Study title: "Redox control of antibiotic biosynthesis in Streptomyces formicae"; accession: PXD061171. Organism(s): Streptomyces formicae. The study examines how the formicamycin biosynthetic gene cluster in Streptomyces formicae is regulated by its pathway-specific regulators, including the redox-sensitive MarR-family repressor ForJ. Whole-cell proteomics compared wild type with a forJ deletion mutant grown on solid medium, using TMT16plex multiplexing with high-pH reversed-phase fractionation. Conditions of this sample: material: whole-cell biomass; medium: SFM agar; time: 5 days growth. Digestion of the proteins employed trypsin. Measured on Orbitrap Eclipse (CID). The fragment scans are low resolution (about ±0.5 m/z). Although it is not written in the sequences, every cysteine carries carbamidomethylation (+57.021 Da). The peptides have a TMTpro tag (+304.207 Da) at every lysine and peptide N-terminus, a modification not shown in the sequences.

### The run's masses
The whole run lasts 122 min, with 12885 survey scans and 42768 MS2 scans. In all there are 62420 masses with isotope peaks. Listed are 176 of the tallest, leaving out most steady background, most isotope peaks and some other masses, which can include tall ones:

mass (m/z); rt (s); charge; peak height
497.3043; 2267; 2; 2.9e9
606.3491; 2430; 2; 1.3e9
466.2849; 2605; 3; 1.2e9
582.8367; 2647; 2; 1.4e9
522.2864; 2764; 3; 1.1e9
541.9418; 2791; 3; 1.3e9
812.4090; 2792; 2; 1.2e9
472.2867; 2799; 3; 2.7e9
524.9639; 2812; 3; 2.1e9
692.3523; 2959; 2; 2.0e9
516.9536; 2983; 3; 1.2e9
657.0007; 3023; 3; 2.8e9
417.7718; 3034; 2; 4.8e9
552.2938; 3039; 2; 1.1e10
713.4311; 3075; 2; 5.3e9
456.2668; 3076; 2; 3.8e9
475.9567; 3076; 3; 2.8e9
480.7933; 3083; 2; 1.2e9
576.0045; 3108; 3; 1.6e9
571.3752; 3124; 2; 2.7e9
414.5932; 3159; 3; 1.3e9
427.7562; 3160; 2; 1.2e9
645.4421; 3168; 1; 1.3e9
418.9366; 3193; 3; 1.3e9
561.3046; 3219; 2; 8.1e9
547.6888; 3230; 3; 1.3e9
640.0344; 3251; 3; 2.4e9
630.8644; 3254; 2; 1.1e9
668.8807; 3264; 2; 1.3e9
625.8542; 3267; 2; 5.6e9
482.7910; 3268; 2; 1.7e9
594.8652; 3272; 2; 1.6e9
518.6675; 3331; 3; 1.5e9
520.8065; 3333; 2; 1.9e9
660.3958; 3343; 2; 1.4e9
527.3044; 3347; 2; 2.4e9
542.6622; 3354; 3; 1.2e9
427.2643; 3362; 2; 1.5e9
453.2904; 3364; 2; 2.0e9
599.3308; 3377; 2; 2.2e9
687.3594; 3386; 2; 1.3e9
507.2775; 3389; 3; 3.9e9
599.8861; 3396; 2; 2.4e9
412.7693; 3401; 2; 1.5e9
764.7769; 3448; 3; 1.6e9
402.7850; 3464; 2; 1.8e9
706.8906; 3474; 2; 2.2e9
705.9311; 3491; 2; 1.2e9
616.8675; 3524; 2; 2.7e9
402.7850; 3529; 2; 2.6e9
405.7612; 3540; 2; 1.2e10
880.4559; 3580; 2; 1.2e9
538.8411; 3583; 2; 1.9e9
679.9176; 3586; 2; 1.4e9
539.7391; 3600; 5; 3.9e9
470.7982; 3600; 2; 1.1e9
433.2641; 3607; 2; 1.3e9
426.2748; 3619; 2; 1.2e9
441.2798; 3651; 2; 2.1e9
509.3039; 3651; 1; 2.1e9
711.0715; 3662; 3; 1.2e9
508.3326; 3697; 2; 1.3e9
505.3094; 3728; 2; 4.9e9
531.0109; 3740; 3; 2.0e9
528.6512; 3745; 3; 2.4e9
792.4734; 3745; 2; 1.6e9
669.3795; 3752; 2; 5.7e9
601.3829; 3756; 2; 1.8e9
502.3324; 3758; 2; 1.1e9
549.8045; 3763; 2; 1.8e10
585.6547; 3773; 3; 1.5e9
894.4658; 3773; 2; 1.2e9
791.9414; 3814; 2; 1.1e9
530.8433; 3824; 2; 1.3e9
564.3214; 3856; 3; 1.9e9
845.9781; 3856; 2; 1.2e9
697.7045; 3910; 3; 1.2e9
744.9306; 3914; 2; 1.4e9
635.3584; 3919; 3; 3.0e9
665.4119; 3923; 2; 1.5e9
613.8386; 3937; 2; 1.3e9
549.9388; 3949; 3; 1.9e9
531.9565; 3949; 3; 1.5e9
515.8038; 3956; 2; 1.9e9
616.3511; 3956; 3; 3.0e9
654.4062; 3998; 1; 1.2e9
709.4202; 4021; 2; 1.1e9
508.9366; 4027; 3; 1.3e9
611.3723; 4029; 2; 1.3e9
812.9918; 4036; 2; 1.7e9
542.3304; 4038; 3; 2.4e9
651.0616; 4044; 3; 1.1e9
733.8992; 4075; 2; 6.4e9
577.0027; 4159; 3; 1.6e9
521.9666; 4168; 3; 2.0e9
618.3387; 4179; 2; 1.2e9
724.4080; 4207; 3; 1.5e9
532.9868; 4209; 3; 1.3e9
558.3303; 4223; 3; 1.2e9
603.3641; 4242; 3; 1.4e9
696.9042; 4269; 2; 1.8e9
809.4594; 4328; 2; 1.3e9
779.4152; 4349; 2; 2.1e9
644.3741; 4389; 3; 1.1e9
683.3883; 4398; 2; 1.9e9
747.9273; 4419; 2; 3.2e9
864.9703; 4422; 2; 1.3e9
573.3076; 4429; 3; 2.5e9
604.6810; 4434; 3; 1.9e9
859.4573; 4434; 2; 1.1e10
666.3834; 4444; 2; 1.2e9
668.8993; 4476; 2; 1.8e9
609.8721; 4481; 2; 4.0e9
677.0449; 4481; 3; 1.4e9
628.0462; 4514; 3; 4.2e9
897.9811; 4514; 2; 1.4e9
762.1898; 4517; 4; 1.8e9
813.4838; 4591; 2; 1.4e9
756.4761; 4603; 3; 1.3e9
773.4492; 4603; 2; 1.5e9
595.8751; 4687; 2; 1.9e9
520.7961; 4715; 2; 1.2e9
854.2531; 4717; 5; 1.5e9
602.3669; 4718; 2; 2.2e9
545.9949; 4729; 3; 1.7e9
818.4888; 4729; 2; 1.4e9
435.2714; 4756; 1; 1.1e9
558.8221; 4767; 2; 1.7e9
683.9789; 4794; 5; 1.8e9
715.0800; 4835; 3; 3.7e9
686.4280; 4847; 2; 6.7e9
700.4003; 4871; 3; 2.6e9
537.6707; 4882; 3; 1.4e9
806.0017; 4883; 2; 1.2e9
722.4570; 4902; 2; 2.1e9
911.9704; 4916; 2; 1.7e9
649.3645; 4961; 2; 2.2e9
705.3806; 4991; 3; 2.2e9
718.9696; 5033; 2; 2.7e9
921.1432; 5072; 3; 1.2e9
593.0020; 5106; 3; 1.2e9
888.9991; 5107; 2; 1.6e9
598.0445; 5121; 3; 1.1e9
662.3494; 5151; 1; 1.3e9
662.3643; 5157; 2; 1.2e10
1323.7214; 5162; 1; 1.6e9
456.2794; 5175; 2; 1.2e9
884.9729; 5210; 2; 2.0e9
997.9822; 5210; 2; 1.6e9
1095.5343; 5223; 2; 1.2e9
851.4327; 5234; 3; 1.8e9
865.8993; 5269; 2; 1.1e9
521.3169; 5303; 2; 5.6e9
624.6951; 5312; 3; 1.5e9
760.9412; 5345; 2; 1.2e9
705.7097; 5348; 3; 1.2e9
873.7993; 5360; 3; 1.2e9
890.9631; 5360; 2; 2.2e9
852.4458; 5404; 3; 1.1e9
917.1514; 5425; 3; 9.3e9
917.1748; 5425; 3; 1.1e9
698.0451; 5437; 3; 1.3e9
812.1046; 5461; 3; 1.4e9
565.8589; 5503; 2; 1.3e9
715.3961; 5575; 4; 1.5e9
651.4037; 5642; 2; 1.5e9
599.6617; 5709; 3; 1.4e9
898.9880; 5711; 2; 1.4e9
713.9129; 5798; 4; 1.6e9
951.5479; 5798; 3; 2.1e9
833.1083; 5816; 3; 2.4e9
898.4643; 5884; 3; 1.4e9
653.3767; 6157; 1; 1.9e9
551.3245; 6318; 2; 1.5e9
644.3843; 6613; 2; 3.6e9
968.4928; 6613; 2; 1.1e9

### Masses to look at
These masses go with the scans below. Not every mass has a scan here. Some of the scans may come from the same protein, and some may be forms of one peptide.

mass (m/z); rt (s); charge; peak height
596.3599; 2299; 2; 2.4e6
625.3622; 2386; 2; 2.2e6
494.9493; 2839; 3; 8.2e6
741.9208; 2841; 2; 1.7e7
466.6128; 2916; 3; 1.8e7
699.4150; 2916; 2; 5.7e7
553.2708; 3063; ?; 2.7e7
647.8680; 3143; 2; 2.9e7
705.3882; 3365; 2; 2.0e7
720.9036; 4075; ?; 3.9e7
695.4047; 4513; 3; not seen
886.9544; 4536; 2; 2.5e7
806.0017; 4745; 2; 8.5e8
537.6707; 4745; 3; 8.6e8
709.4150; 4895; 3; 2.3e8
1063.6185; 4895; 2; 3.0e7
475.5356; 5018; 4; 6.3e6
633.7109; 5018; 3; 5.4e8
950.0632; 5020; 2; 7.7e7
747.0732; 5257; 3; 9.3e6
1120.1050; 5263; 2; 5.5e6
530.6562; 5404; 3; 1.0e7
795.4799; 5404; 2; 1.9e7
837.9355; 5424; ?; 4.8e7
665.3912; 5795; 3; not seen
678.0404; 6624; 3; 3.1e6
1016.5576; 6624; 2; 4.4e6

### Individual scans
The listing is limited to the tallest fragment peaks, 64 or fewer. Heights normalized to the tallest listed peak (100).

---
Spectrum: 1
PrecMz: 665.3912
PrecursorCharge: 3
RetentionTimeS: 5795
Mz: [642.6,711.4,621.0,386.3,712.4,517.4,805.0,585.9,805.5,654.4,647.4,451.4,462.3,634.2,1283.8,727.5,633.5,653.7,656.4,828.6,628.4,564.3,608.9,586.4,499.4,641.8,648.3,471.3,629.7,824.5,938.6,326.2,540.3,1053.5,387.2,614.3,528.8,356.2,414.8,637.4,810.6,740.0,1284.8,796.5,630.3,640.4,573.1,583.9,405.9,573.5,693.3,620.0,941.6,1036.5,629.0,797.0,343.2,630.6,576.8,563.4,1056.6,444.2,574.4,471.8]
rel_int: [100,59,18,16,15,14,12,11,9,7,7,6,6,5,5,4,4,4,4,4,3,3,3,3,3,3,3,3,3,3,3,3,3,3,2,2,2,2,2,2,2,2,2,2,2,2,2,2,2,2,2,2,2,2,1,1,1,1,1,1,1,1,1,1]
Marked peaks: y6 2+ 356.2, y3 386.3, y3 M+1 387.2, b2 517.4, b7 2+ 528.8, b8 2+ 585.9, a3 586.4, y5 614.3, b9-H2O 2+ 633.5, b9 2+ 642.6, y6 711.4, y6 M+1 712.4, b4 727.5, b12 2+ 805.0, y7 824.5, b5 828.6, y8 938.6, y9 1053.5, b9 1283.8, b9 M+1 1284.8
Sequence: LVPLTLDNLPDLPNR (99%)

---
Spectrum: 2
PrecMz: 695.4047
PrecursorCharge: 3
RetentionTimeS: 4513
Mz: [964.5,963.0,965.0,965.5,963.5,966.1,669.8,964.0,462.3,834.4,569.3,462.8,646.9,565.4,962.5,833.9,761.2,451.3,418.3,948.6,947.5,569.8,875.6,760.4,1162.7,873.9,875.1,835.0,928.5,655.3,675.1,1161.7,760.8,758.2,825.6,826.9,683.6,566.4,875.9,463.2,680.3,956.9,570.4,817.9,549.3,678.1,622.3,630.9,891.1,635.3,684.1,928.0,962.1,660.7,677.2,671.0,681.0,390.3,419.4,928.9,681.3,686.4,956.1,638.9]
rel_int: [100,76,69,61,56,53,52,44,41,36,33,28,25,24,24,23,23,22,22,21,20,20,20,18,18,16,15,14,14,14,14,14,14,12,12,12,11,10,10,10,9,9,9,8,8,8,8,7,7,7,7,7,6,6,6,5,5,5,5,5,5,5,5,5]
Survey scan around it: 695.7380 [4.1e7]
Marked peaks: a1 390.3, b1 418.3, b1 M+1 419.4, y1 451.3, y6 2+ 462.3, b2 565.4, b2 M+1 566.4, y8 2+ 569.3, b10 2+ 660.7, y12 2+ 760.4, b13 2+ 817.9, y13 2+ 834.4, b6 947.5, b8 1161.7
Sequence: IFPAVDVDASGTRK (90%)

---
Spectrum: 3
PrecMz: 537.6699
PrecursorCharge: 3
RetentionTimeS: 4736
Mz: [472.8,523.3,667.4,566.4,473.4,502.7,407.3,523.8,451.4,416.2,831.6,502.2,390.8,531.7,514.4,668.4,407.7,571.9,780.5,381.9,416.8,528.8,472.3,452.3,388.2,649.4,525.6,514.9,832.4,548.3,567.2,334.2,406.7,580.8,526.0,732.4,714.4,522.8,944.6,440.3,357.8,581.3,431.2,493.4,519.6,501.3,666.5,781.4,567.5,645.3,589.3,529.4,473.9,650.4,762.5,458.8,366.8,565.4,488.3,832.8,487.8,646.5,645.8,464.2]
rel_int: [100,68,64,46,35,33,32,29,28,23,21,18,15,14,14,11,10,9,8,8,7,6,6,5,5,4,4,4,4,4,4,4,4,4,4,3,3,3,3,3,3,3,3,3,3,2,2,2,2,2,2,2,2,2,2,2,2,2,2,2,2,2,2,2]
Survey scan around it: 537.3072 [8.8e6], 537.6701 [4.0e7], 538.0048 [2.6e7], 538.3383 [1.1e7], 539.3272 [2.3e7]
Marked peaks: y4 2+ 390.8, b5-H2O 2+ 407.3, b5 2+ 416.2, y5 2+ 440.3, y1 451.4, y1 M+1 452.3, b6 2+ 472.8, b2-H2O or b7-H2O 2+ 514.4, b7 2+ 523.3, y2-H2O 548.3, y2 566.4, y2 M+1 567.2, b8-H2O 2+ 571.9, y3-H2O 649.4, y3 667.4, y3 M+1 668.4, b4-H2O 714.4, b4 732.4, y4-H2O 762.5, y4 780.5, y4 M+1 781.4, b5 831.6, b5 M+1 832.4, b6 944.6
Sequence: QVLSVITDK (99%)

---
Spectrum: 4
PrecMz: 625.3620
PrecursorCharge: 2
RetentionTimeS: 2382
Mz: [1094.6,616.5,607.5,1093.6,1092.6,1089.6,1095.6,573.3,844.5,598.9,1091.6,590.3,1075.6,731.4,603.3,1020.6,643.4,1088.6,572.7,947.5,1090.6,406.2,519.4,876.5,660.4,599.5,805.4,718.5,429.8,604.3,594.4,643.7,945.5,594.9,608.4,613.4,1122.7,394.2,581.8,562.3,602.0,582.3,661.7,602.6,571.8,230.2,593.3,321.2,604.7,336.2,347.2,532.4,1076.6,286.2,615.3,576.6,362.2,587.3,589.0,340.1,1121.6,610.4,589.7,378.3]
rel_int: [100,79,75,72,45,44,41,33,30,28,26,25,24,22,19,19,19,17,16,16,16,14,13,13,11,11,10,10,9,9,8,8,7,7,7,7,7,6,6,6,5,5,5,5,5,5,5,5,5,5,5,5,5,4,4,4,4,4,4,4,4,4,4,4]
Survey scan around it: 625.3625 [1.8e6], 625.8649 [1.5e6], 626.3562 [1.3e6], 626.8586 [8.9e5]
Marked peaks: y2-NH3 286.2, a1 378.3, b1 406.2, b2 519.4, y5 532.4, b3 590.3, precursor-H2O 2+ 616.5, y6-NH3 643.4, y6 660.4, b4 718.5, y7 731.4, b5 805.4, y8 844.5, b6 876.5, b7 947.5, b8 1075.6, b8 M+1 1076.6
Sequence: TIAQSAAQR (99%)

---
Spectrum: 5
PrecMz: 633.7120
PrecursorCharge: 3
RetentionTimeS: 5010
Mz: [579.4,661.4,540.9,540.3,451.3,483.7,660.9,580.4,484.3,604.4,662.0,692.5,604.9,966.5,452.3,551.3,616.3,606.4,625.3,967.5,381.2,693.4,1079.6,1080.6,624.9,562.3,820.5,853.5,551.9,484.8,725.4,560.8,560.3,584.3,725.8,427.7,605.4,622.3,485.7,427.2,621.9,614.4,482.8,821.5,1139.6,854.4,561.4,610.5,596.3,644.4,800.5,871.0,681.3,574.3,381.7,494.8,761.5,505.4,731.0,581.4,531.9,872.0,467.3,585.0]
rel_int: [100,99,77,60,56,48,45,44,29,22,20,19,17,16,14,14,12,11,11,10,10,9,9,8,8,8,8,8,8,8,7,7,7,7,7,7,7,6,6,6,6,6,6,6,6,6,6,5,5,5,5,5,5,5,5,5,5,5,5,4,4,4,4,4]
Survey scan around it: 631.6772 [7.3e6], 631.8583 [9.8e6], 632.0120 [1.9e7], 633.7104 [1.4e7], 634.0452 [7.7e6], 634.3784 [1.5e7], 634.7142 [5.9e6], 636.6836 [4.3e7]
Marked peaks: y1 451.3, y1 M+1 452.3, y5 2+ 467.3, b6 2+ 483.7, b7 2+ 540.3, b3-NH3 560.3, y2-NH3 562.3, y2 579.4, y2 M+1 580.4, b8 2+ 604.4, b9 2+ 660.9, y3 692.5, y3 M+1 693.4, y4 820.5, b5 853.5, b6 966.5, b6 M+1 967.5, b7 1079.6
Sequence: SNAEFLLQIQK (99%)

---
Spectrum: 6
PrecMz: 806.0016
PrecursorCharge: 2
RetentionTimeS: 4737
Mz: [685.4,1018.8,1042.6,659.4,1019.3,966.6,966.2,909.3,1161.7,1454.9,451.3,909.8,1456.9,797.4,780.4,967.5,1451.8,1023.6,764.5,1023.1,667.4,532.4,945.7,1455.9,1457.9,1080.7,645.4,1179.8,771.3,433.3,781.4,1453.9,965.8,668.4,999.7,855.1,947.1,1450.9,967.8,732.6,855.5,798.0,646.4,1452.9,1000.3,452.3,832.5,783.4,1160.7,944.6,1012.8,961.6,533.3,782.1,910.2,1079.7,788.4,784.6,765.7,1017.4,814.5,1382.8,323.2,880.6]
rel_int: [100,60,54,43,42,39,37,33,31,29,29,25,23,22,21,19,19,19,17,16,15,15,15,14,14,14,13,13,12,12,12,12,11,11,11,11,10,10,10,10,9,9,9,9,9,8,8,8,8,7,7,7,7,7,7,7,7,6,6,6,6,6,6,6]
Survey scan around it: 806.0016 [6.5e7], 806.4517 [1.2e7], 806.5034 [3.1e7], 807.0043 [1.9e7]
Same neutral mass as scan 3, in a different charge state and at about the same time. Shared peaks include that scan's b4, b6, y1, y3 and y4.
Marked peaks: b1 433.3, y1 451.3, y1 M+1 452.3, b2 532.4, b3 645.4, y3 667.4, b4 732.6, y4 780.4, y4 M+1 781.4, b5-NH3 814.5, b6 944.6, y6 966.6, y6 M+1 967.5, y7 1079.7, b8 1160.7, y8-NH3 1161.7
Sequence: QVLSVITDK (99%)

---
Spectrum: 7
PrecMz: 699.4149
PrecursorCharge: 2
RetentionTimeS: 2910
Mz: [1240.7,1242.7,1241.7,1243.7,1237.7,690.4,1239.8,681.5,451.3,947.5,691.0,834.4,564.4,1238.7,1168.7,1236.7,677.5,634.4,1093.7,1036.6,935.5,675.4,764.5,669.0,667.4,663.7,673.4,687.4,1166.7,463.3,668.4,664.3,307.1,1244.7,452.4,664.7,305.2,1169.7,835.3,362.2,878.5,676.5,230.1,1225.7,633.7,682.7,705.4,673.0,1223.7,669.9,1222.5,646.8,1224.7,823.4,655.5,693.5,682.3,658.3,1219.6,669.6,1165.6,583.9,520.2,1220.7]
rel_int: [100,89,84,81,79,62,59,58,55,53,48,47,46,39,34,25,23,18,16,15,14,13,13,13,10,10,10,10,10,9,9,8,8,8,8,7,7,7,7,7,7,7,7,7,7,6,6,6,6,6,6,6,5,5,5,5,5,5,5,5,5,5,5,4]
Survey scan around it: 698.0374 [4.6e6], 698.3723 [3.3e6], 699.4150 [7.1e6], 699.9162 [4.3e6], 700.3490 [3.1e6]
Marked peaks: b1 362.2, y1 451.3, y1 M+1 452.4, b2 463.3, b3 520.2, y2 564.4, b4 634.4, y3-H2O 675.4, a5 677.5, b5-H2O 687.4, precursor-H2O 2+ 690.4, y3 693.5, b5 705.4, y4 764.5, b6 834.4, b6 M+1 835.3, y5 878.5, y6 935.5, b7 947.5, y7 1036.6
Sequence: GTGNAELK (99%)

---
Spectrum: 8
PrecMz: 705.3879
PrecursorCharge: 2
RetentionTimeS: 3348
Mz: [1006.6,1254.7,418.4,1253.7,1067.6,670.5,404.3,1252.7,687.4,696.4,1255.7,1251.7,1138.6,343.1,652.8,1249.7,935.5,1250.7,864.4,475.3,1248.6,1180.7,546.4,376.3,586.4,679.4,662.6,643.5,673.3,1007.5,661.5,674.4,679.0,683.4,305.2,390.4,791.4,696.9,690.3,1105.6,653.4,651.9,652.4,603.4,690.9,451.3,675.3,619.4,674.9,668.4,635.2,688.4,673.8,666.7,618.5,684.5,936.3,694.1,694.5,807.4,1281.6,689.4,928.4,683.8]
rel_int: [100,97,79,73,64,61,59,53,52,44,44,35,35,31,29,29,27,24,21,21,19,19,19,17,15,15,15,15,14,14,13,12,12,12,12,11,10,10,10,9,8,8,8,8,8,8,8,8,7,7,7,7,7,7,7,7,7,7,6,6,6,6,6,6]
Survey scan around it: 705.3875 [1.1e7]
Marked peaks: y3 343.1, a1 376.3, b1 404.3, b2 475.3, b3 546.4, b4-NH3 586.4, b4 603.4, y5 619.4, b5 690.3, precursor-H2O 2+ 696.4, b6 791.4, y7 807.4, y8 864.4, y9 935.5, y10 1006.6, y10 M+1 1007.5, b8 1067.6, b9 1138.6
Sequence: VAAGSTFEAPR (99%)

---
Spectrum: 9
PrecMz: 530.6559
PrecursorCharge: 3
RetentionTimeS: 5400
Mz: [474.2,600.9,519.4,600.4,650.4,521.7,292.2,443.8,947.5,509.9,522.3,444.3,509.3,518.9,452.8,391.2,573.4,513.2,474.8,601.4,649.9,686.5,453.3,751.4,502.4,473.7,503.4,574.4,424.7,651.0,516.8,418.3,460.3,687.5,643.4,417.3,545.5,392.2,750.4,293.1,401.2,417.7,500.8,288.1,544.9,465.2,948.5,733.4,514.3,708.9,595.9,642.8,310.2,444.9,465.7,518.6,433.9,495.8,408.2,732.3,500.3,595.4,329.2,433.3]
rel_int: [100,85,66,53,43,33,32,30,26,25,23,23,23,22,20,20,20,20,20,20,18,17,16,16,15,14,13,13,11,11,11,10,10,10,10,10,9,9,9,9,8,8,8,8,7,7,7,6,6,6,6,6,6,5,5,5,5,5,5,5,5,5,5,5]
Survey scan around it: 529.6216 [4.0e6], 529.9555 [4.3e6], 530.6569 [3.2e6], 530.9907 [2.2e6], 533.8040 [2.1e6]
Marked peaks: y2 288.1, y3 401.2, b1 418.3, b6 2+ 452.8, b7-H2O 2+ 500.3, y4 502.4, b7 2+ 509.3, a2 519.4, y10 2+ 522.3, b8 2+ 544.9, y5 573.4, b9 2+ 595.4, y6 686.5, b4 732.3
Sequence: LEGQTALATLLR (90%)

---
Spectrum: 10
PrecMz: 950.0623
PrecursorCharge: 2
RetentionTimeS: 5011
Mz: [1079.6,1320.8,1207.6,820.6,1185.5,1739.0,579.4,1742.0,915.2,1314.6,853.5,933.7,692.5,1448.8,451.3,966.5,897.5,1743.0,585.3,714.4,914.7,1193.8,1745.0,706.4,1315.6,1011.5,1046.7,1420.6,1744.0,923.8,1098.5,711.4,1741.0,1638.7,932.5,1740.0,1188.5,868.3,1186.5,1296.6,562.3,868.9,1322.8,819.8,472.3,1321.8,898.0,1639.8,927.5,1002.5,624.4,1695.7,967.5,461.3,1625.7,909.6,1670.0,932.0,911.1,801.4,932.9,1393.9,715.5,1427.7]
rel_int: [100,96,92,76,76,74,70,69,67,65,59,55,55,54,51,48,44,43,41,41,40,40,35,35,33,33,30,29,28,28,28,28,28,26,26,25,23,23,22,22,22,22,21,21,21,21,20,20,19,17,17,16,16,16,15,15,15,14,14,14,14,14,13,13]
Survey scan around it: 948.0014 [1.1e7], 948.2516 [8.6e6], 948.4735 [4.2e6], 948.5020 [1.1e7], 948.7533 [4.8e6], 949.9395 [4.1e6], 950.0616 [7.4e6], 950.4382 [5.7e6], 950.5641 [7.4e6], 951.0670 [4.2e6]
Same neutral mass as scan 5, in a different charge state and at about the same time. Shared peaks include that scan's b5, b6, b7, y1, y2, y3 and y4.
Marked peaks: y1 451.3, y2-NH3 562.3, y2 579.4, y3 692.5, b4 706.4, y4 820.6, b5 853.5, y5 933.7, b6 966.5, b6 M+1 967.5, y6 1046.7, b7 1079.6, y7 1193.8, b8 1207.6, b9 1320.8, b9 M+1 1321.8, y8 1322.8, y9 1393.9, b10 1448.8
Sequence: SNAEFLLQIQK (99%)

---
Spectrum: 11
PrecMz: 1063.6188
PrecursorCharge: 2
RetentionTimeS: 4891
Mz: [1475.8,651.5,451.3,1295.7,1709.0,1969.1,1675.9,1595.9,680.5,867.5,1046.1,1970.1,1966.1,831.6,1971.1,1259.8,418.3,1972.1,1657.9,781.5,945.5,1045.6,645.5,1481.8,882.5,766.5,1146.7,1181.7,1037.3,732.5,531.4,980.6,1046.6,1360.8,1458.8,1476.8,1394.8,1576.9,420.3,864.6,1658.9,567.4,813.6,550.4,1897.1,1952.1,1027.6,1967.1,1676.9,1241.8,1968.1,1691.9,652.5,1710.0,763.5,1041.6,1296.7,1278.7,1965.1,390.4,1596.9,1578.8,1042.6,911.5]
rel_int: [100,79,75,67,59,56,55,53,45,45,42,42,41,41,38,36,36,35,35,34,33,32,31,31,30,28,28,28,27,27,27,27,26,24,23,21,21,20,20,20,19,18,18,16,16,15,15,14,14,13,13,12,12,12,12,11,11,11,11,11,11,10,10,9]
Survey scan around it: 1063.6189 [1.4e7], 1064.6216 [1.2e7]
Marked peaks: a1 390.4, b1 418.3, y1 451.3, b2 531.4, y2 550.4, b3 645.5, y3 651.5, y3 M+1 652.5, b4 732.5, y4 766.5, b5-H2O 813.6, b5 831.6, y5 867.5, b6 945.5, y6 980.6, b7-H2O 1041.6, b8 1146.7, y8 1181.7, b9-H2O 1241.8, b9 1259.8, y9-NH3 1278.7, y9 1295.7, y9 M+1 1296.7, b10 1360.8, y10 1394.8, b11-NH3 1458.8, b11 1475.8, b11 M+1 1476.8, y11 1481.8, b12 1576.9, y12-NH3 1578.8, y12 1595.9, y12 M+1 1596.9, b13-H2O 1657.9, b13 1675.9, b13 M+1 1676.9, y13-NH3 1691.9, y13 1709.0, y13 M+1 1710.0
Sequence: ILNSVNNSLTDTVK (99%)

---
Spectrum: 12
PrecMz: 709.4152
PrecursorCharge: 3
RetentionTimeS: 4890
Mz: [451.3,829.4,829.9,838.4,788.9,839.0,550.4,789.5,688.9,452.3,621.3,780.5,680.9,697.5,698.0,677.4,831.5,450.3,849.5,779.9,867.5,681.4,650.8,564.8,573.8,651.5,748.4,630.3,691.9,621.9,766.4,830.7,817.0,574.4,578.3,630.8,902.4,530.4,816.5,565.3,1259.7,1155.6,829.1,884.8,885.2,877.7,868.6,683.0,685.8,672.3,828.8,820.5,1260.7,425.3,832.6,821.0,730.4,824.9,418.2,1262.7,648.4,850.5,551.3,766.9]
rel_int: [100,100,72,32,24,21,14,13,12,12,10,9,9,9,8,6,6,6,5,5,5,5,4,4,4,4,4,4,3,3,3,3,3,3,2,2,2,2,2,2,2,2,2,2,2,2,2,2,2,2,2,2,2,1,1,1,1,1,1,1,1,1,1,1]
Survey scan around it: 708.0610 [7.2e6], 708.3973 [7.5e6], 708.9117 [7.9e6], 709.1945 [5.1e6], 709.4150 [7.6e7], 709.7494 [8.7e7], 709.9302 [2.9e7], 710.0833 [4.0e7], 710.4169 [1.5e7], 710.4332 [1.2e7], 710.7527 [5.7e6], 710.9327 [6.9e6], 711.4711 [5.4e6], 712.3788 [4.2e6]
The same neutral mass as scan 11, at another charge and at about the same time. The peaks in common include scan 11's b5, y1, y2, y3, y4 and y5.
Marked peaks: y1 451.3, y1 M+1 452.3, b7 2+ 530.4, y2 550.4, y2 M+1 551.3, b8-H2O 2+ 564.8, b8 2+ 573.8, b9-H2O 2+ 621.3, b9 2+ 630.3, y3 651.5, b10 2+ 680.9, y10-H2O 2+ 688.9, y10 2+ 698.0, y4-H2O 748.4, y4 766.4, b12 2+ 788.9, b13-H2O 2+ 829.4, b5 831.5, b5 M+1 832.6, b13 2+ 838.4, y5-H2O 849.5, y5-H2O M+1 850.5, y5 867.5, y5 M+1 868.6
Sequence: ILNSVNNSLTDTVK (99%)

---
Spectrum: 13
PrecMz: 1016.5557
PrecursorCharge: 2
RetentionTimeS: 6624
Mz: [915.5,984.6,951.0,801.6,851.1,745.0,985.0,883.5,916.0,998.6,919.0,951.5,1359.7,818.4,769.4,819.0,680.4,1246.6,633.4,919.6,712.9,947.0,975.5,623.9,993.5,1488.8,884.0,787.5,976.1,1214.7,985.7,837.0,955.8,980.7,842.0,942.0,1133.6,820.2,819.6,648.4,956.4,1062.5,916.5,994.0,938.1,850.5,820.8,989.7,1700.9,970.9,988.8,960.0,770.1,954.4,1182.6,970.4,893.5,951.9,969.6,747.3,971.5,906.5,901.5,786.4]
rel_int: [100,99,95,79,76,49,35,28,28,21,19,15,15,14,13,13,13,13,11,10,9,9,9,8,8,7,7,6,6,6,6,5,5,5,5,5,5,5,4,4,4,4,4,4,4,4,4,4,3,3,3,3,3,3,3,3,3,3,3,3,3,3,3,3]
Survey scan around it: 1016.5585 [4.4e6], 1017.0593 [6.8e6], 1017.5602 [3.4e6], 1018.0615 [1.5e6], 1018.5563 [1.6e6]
Marked peaks: b9 2+ 623.9, b3 633.4, b10 2+ 680.4, b11 2+ 745.0, b4 747.3, y7-NH3 769.4, y7 786.4, b12 2+ or b5-NH3 801.6, b5 818.4, b13 2+ 851.1, b6 915.5, b15 2+ 951.0, b7 1062.5, b8 1133.6, y11 1214.7, b9 1246.6, b10 1359.7, b11 1488.8, b13 1700.9
Sequence: RGDNAPM(ox)AIIELVEAL (85%); else RGDNAP(ox)MAIIELVEAL (10%)
Too few site-determining ions to place the modification firmly.

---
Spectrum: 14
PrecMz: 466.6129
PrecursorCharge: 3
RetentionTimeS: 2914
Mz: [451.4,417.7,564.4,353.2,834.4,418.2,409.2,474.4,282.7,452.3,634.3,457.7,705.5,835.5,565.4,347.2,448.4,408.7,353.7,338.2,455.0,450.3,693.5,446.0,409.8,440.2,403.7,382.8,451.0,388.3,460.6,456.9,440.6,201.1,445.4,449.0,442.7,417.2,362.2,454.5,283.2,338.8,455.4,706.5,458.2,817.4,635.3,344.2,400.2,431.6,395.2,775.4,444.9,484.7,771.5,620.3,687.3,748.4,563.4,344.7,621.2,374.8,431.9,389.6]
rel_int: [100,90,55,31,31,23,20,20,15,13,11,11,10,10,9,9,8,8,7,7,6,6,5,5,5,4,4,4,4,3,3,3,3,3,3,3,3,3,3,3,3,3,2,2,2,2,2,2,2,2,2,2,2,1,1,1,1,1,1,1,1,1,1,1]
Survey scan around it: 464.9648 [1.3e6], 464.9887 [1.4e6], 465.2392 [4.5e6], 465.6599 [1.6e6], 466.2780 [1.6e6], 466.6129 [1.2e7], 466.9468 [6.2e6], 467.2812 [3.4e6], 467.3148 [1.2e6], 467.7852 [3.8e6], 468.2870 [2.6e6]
Same neutral mass as scan 7, in a different charge state and at about the same time. Shared peaks include that scan's b1, b4, b5, b6, y1, y2 and y3.
Marked peaks: y2 2+ 282.7, y3 2+ 347.2, b5 2+ 353.2, b1 362.2, y4 2+ 382.8, b6 2+ 417.7, y1 451.4, y1 M+1 452.3, b7 2+ 474.4, y2 564.4, y2 M+1 565.4, b4 634.3, b4 M+1 635.3, y3 693.5, b5 705.5, b5 M+1 706.5, b6 834.4, b6 M+1 835.5
Sequence: GTGNAELK (99%)

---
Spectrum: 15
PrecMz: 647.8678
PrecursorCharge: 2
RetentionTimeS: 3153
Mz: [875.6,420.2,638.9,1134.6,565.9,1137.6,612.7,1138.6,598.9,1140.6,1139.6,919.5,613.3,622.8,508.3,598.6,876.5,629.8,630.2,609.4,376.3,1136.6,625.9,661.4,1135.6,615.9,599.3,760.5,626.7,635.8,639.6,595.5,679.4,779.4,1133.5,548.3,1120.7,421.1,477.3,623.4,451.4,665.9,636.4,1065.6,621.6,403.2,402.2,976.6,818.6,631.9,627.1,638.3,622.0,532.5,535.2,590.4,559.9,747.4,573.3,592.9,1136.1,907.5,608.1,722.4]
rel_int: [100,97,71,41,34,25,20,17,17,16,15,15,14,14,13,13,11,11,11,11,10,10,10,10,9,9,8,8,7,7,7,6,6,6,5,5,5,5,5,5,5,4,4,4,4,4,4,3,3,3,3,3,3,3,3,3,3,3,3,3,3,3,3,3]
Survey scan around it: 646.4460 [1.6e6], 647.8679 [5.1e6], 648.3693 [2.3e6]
Marked peaks: b1 376.3, y4-H2O 402.2, y4-NH3 403.2, y4 420.2, y4 M+1 421.1, b2 477.3, y5 535.2, b3 548.3, precursor-H2O 2+ 638.9, b4 661.4, y7 747.4, b5 760.5, y8 818.6, b6 875.6, b6 M+1 876.5, y9 919.5, b7 976.6, b9 1120.7
Sequence: ATALVDTGSR (99%)

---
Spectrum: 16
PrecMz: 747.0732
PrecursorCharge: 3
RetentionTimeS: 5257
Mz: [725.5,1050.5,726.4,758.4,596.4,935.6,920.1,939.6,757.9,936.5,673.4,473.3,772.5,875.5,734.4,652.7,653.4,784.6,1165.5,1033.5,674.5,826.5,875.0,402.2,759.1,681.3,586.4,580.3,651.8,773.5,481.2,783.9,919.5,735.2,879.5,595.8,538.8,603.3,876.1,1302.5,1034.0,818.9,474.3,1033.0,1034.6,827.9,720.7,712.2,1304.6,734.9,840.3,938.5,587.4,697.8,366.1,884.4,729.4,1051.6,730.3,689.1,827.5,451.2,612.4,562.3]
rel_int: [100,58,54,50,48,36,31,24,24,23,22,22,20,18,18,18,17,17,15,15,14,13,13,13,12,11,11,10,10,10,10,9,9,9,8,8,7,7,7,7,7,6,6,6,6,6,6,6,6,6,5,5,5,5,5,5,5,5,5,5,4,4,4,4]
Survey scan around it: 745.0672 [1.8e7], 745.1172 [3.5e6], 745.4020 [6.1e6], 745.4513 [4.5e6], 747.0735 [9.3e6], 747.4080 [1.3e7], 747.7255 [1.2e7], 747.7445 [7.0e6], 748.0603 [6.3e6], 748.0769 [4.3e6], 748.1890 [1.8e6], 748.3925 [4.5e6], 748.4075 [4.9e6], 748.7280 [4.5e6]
Marked peaks: y3 402.2, y4 473.3, y4 M+1 474.3, y5 586.4, y5 M+1 587.4, b9 2+ 603.3, b3 612.4, b10 2+ 652.7, y6 673.4, y12 2+ 681.3, b4 725.5, b4 M+1 726.4, b11 2+ 734.4, y14 2+ 757.9, y7 772.5, y7 M+1 773.5, b12 2+ 783.9, b14-H2O 2+ 875.0, b6 879.5, b15 2+ 919.5, y8 935.6, y8 M+1 936.5, b17 2+ 1033.5, b10 1304.6
Sequence: SGYLPGPNDVYVSLAQVR (99%)

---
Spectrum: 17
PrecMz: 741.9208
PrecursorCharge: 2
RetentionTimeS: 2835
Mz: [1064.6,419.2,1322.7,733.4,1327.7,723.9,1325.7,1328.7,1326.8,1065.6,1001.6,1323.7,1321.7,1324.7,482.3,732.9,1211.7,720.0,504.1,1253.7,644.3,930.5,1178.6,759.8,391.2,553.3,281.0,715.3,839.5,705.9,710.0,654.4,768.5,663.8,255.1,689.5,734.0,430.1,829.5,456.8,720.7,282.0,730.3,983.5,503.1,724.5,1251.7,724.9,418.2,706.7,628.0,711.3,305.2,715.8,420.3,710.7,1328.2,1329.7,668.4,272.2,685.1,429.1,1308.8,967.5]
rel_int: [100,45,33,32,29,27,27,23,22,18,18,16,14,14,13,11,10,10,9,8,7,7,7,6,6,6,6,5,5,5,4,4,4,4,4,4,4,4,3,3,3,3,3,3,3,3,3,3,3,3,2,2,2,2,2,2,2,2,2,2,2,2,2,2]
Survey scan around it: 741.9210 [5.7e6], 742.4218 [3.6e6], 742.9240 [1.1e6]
Marked peaks: y2-NH3 255.1, y2 272.2, a1 391.2, b1 419.2, y4 482.3, y5 553.3, b3 644.3, y6 654.4, b4 715.3, precursor-H2O 2+ 733.4, y7 768.5, b5 829.5, y8 839.5, b6 930.5, y9 967.5, b7-H2O 983.5, b7 1001.6, y10 1064.6, y10 M+1 1065.6, b9 1211.7, b10 1308.8
Sequence: NPQANTAPLPR (99%)

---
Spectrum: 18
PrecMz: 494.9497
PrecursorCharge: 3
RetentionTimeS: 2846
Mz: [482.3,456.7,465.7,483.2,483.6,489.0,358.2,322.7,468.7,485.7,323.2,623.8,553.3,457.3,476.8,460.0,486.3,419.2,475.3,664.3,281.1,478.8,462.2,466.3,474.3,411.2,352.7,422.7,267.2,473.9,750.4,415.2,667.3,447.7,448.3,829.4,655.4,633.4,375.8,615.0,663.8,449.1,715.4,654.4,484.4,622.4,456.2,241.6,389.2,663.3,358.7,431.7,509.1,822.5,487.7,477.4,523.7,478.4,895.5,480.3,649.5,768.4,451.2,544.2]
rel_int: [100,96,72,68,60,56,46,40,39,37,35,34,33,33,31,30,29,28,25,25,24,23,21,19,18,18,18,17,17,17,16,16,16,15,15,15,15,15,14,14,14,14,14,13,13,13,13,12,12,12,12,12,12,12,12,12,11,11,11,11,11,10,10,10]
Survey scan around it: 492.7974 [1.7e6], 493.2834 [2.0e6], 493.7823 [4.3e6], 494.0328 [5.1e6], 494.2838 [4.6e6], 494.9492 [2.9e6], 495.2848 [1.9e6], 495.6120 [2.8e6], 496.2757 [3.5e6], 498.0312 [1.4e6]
Same neutral mass as scan 17, in a different charge state and at about the same time. The peaks in common include that scan's b1, b4, b5, y4, y5, y6 and y7.
Marked peaks: b5 2+ 415.2, b1 419.2, b6-H2O 2+ 456.7, b6 2+ 465.7, y4 482.3, precursor-H2O 3+ 489.0, y5 553.3, y6 654.4, b4 715.4, y7 768.4, b5 829.4
Sequence: NPQANTAPLPR (99%)

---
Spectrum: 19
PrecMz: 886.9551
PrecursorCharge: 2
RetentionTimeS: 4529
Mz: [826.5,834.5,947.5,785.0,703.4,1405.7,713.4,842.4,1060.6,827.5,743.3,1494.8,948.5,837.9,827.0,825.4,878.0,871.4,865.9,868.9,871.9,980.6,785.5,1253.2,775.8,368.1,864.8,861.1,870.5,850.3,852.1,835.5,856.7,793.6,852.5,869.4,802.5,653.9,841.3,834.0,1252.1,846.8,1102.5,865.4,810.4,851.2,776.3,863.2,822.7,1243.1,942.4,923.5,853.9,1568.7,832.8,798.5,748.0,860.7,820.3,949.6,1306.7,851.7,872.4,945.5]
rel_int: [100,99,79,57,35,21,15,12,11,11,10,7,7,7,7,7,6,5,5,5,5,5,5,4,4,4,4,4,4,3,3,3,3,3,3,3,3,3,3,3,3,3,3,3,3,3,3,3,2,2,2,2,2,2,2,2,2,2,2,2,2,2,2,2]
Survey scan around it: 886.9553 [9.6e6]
Marked peaks: y3 368.1, b4 713.4, y7-NH3 776.3, a5 798.5, b5 826.5, y8 850.3, precursor-H2O 2+ 878.0, b6 923.5, y9 947.5, y9 M+1 948.5, b7 980.6, y10 1060.6, b10 1306.7, b11 1405.7, b12 1568.7
Sequence: TSGYLPGPNDVYVS (99%)

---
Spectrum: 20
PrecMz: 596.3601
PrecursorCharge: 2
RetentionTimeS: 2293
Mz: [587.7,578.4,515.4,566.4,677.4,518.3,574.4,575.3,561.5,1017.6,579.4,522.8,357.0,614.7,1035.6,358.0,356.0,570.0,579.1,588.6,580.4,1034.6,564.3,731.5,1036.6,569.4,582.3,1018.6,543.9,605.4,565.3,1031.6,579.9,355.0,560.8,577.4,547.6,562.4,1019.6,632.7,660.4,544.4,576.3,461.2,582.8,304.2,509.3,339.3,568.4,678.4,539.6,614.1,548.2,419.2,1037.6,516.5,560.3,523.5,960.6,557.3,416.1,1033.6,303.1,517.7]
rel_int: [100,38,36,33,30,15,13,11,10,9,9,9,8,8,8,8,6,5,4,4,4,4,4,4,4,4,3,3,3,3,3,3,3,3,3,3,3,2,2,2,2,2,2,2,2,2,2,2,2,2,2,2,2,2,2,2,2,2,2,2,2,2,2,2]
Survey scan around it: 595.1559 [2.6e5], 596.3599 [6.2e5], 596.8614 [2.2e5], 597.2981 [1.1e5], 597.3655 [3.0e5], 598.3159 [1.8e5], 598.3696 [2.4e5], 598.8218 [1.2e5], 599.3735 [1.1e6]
Marked peaks: b1 461.2, y5 515.4, y5 M+1 516.5, b2-H2O 544.4, precursor-H2O 2+ 587.7, b3-NH3 660.4, b3 677.4, b3 M+1 678.4, y7 731.5, b7 1017.6, b7 M+1 1018.6
Sequence: RTDVIAGR (80%); else RTDVLAGR (15%)
The I/L forms fit the peaks equally well.

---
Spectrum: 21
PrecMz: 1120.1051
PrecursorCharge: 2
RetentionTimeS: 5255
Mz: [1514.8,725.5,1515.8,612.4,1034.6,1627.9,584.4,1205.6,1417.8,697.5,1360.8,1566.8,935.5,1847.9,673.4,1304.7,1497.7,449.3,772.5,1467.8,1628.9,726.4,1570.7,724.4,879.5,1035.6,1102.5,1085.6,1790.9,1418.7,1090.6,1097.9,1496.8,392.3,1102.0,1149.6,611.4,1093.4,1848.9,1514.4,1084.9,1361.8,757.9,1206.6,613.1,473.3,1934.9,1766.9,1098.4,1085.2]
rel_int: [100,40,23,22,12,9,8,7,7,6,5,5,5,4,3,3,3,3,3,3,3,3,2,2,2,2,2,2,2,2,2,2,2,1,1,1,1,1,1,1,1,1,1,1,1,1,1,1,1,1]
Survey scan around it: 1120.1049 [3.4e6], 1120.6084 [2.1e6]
The same neutral mass as scan 16, in a different charge state and at about the same time. Recurring here: that scan's b3, b4, b6, b10, y4, y6, y7 and y8.
Marked peaks: b1 392.3, b2 449.3, y4 473.3, a3 584.4, b3 612.4, y6 673.4, a4 697.5, b4 725.5, b4 M+1 726.4, y7 772.5, b6 879.5, y8 935.5, y9 1034.6, y9 M+1 1035.6, b8 1090.6, b9 1205.6, b9 M+1 1206.6, b10 1304.7, y12 1360.8, y12 M+1 1361.8, y13 1417.8, y13 M+1 1418.7, b11 1467.8, y14-H2O 1496.8, y14-NH3 1497.7, y14 1514.8, y14 M+1 1515.8, b12 1566.8, y15 1627.9, y15 M+1 1628.9, y17 1847.9, y17 M+1 1848.9
Sequence: SGYLPGPNDVYVSLAQVR (99%)

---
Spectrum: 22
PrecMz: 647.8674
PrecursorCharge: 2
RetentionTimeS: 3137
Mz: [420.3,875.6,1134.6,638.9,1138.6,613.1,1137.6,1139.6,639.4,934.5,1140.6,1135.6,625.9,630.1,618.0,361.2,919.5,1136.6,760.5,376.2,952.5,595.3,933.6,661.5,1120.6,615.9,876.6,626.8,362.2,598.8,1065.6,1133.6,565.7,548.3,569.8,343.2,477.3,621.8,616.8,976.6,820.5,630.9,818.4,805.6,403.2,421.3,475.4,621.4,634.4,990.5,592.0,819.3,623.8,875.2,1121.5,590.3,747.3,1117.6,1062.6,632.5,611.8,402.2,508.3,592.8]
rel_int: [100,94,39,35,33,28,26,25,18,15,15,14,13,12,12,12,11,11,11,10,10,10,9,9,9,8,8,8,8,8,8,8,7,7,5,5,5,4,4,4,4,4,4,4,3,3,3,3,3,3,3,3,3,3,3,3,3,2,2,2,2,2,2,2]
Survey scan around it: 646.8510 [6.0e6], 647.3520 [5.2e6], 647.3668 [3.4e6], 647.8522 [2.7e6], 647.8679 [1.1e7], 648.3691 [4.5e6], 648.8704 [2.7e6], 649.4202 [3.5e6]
The same precursor as scan 15 and at about the same time. The peaks in common include scan 15's b4, b5, b6, b7, b9, y4, y8 and y9.
Marked peaks: b1 376.2, y4-H2O 402.2, y4-NH3 403.2, y4 420.3, y4 M+1 421.3, b2 477.3, b3 548.3, y6 634.4, precursor-H2O 2+ 638.9, b4 661.5, b5 760.5, y8 818.4, b6 875.6, b6 M+1 876.6, y9 919.5, b7 976.6, b9 1120.6, b9 M+1 1121.5
Sequence: ATALVDTGSR (99%)

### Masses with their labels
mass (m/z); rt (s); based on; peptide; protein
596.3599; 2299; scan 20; RTDVIAGR (I or L uncertain); Putative D-aminoacylase (A0A291QF86)
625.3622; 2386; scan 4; TIAQSAAQR; Putative D-aminoacylase (A0A291QF86)
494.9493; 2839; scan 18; NPQANTAPLPR; Uncharacterized protein (A0A291Q1P0)
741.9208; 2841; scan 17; NPQANTAPLPR; Uncharacterized protein (A0A291Q1P0)
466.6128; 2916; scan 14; GTGNAELK; rho
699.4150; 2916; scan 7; GTGNAELK; rho
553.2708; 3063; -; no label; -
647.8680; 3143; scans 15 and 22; ATALVDTGSR; rho
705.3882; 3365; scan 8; VAAGSTFEAPR; Putative D-aminoacylase (A0A291QF86)
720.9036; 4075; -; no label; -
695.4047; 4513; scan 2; IFPAVDVDASGTRK; rho
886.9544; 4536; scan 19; TSGYLPGPNDVYVS; rho
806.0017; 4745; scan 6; QVLSVITDK; rplQ
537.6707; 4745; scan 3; QVLSVITDK; rplQ
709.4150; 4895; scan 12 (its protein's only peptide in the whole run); ILNSVNNSLTDTVK; TetR-family transcriptional regulator (A0A291QAR2) (rests on one peptide)
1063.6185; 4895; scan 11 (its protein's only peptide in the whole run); ILNSVNNSLTDTVK; TetR-family transcriptional regulator (A0A291QAR2) (rests on one peptide)
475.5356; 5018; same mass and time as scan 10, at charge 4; SNAEFLLQIQK; rho
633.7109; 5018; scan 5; SNAEFLLQIQK; rho
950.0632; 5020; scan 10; SNAEFLLQIQK; rho
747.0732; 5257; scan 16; SGYLPGPNDVYVSLAQVR; rho
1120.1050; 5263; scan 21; SGYLPGPNDVYVSLAQVR; rho
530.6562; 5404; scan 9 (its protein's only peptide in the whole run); LEGQTALATLLR; Putative cytochrome P450 hydroxylase (A0A291QA44) (rests on one peptide)
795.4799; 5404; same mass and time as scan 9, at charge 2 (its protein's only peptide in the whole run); LEGQTALATLLR; Putative cytochrome P450 hydroxylase (A0A291QA44) (rests on one peptide)
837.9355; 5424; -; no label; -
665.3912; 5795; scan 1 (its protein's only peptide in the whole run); LVPLTLDNLPDLPNR; N-acetyltransferase domain-containing protein (A0A291QC82) (rests on one peptide)
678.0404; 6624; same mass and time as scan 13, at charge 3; RGDNAPM(ox)AIIELVEAL (site uncertain); rplQ
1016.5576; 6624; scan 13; RGDNAPM(ox)AIIELVEAL (site uncertain); rplQ

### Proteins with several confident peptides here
- Scans 2, 5, 7, 10, 14, 15, 16, 19, 21 and 22: 6 peptides of Transcription termination factor Rho (rho, A0A291QGB5). These scans cover residues 319-337, 567-576, 587-594, 604-617 and 658-668 of its 678 residues.
- Scans 3, 6 and 13: 2 peptides of Large ribosomal subunit protein bL17 (rplQ, A0A291QDQ5). These scans cover residues 65-73 and 104-119 of its 163 residues.
- Scans 4, 8 and 20: 3 peptides of Putative D-aminoacylase (KY5_5126c, A0A291QF86). These scans cover residues 369-377, 493-503 and 525-532 of its 538 residues.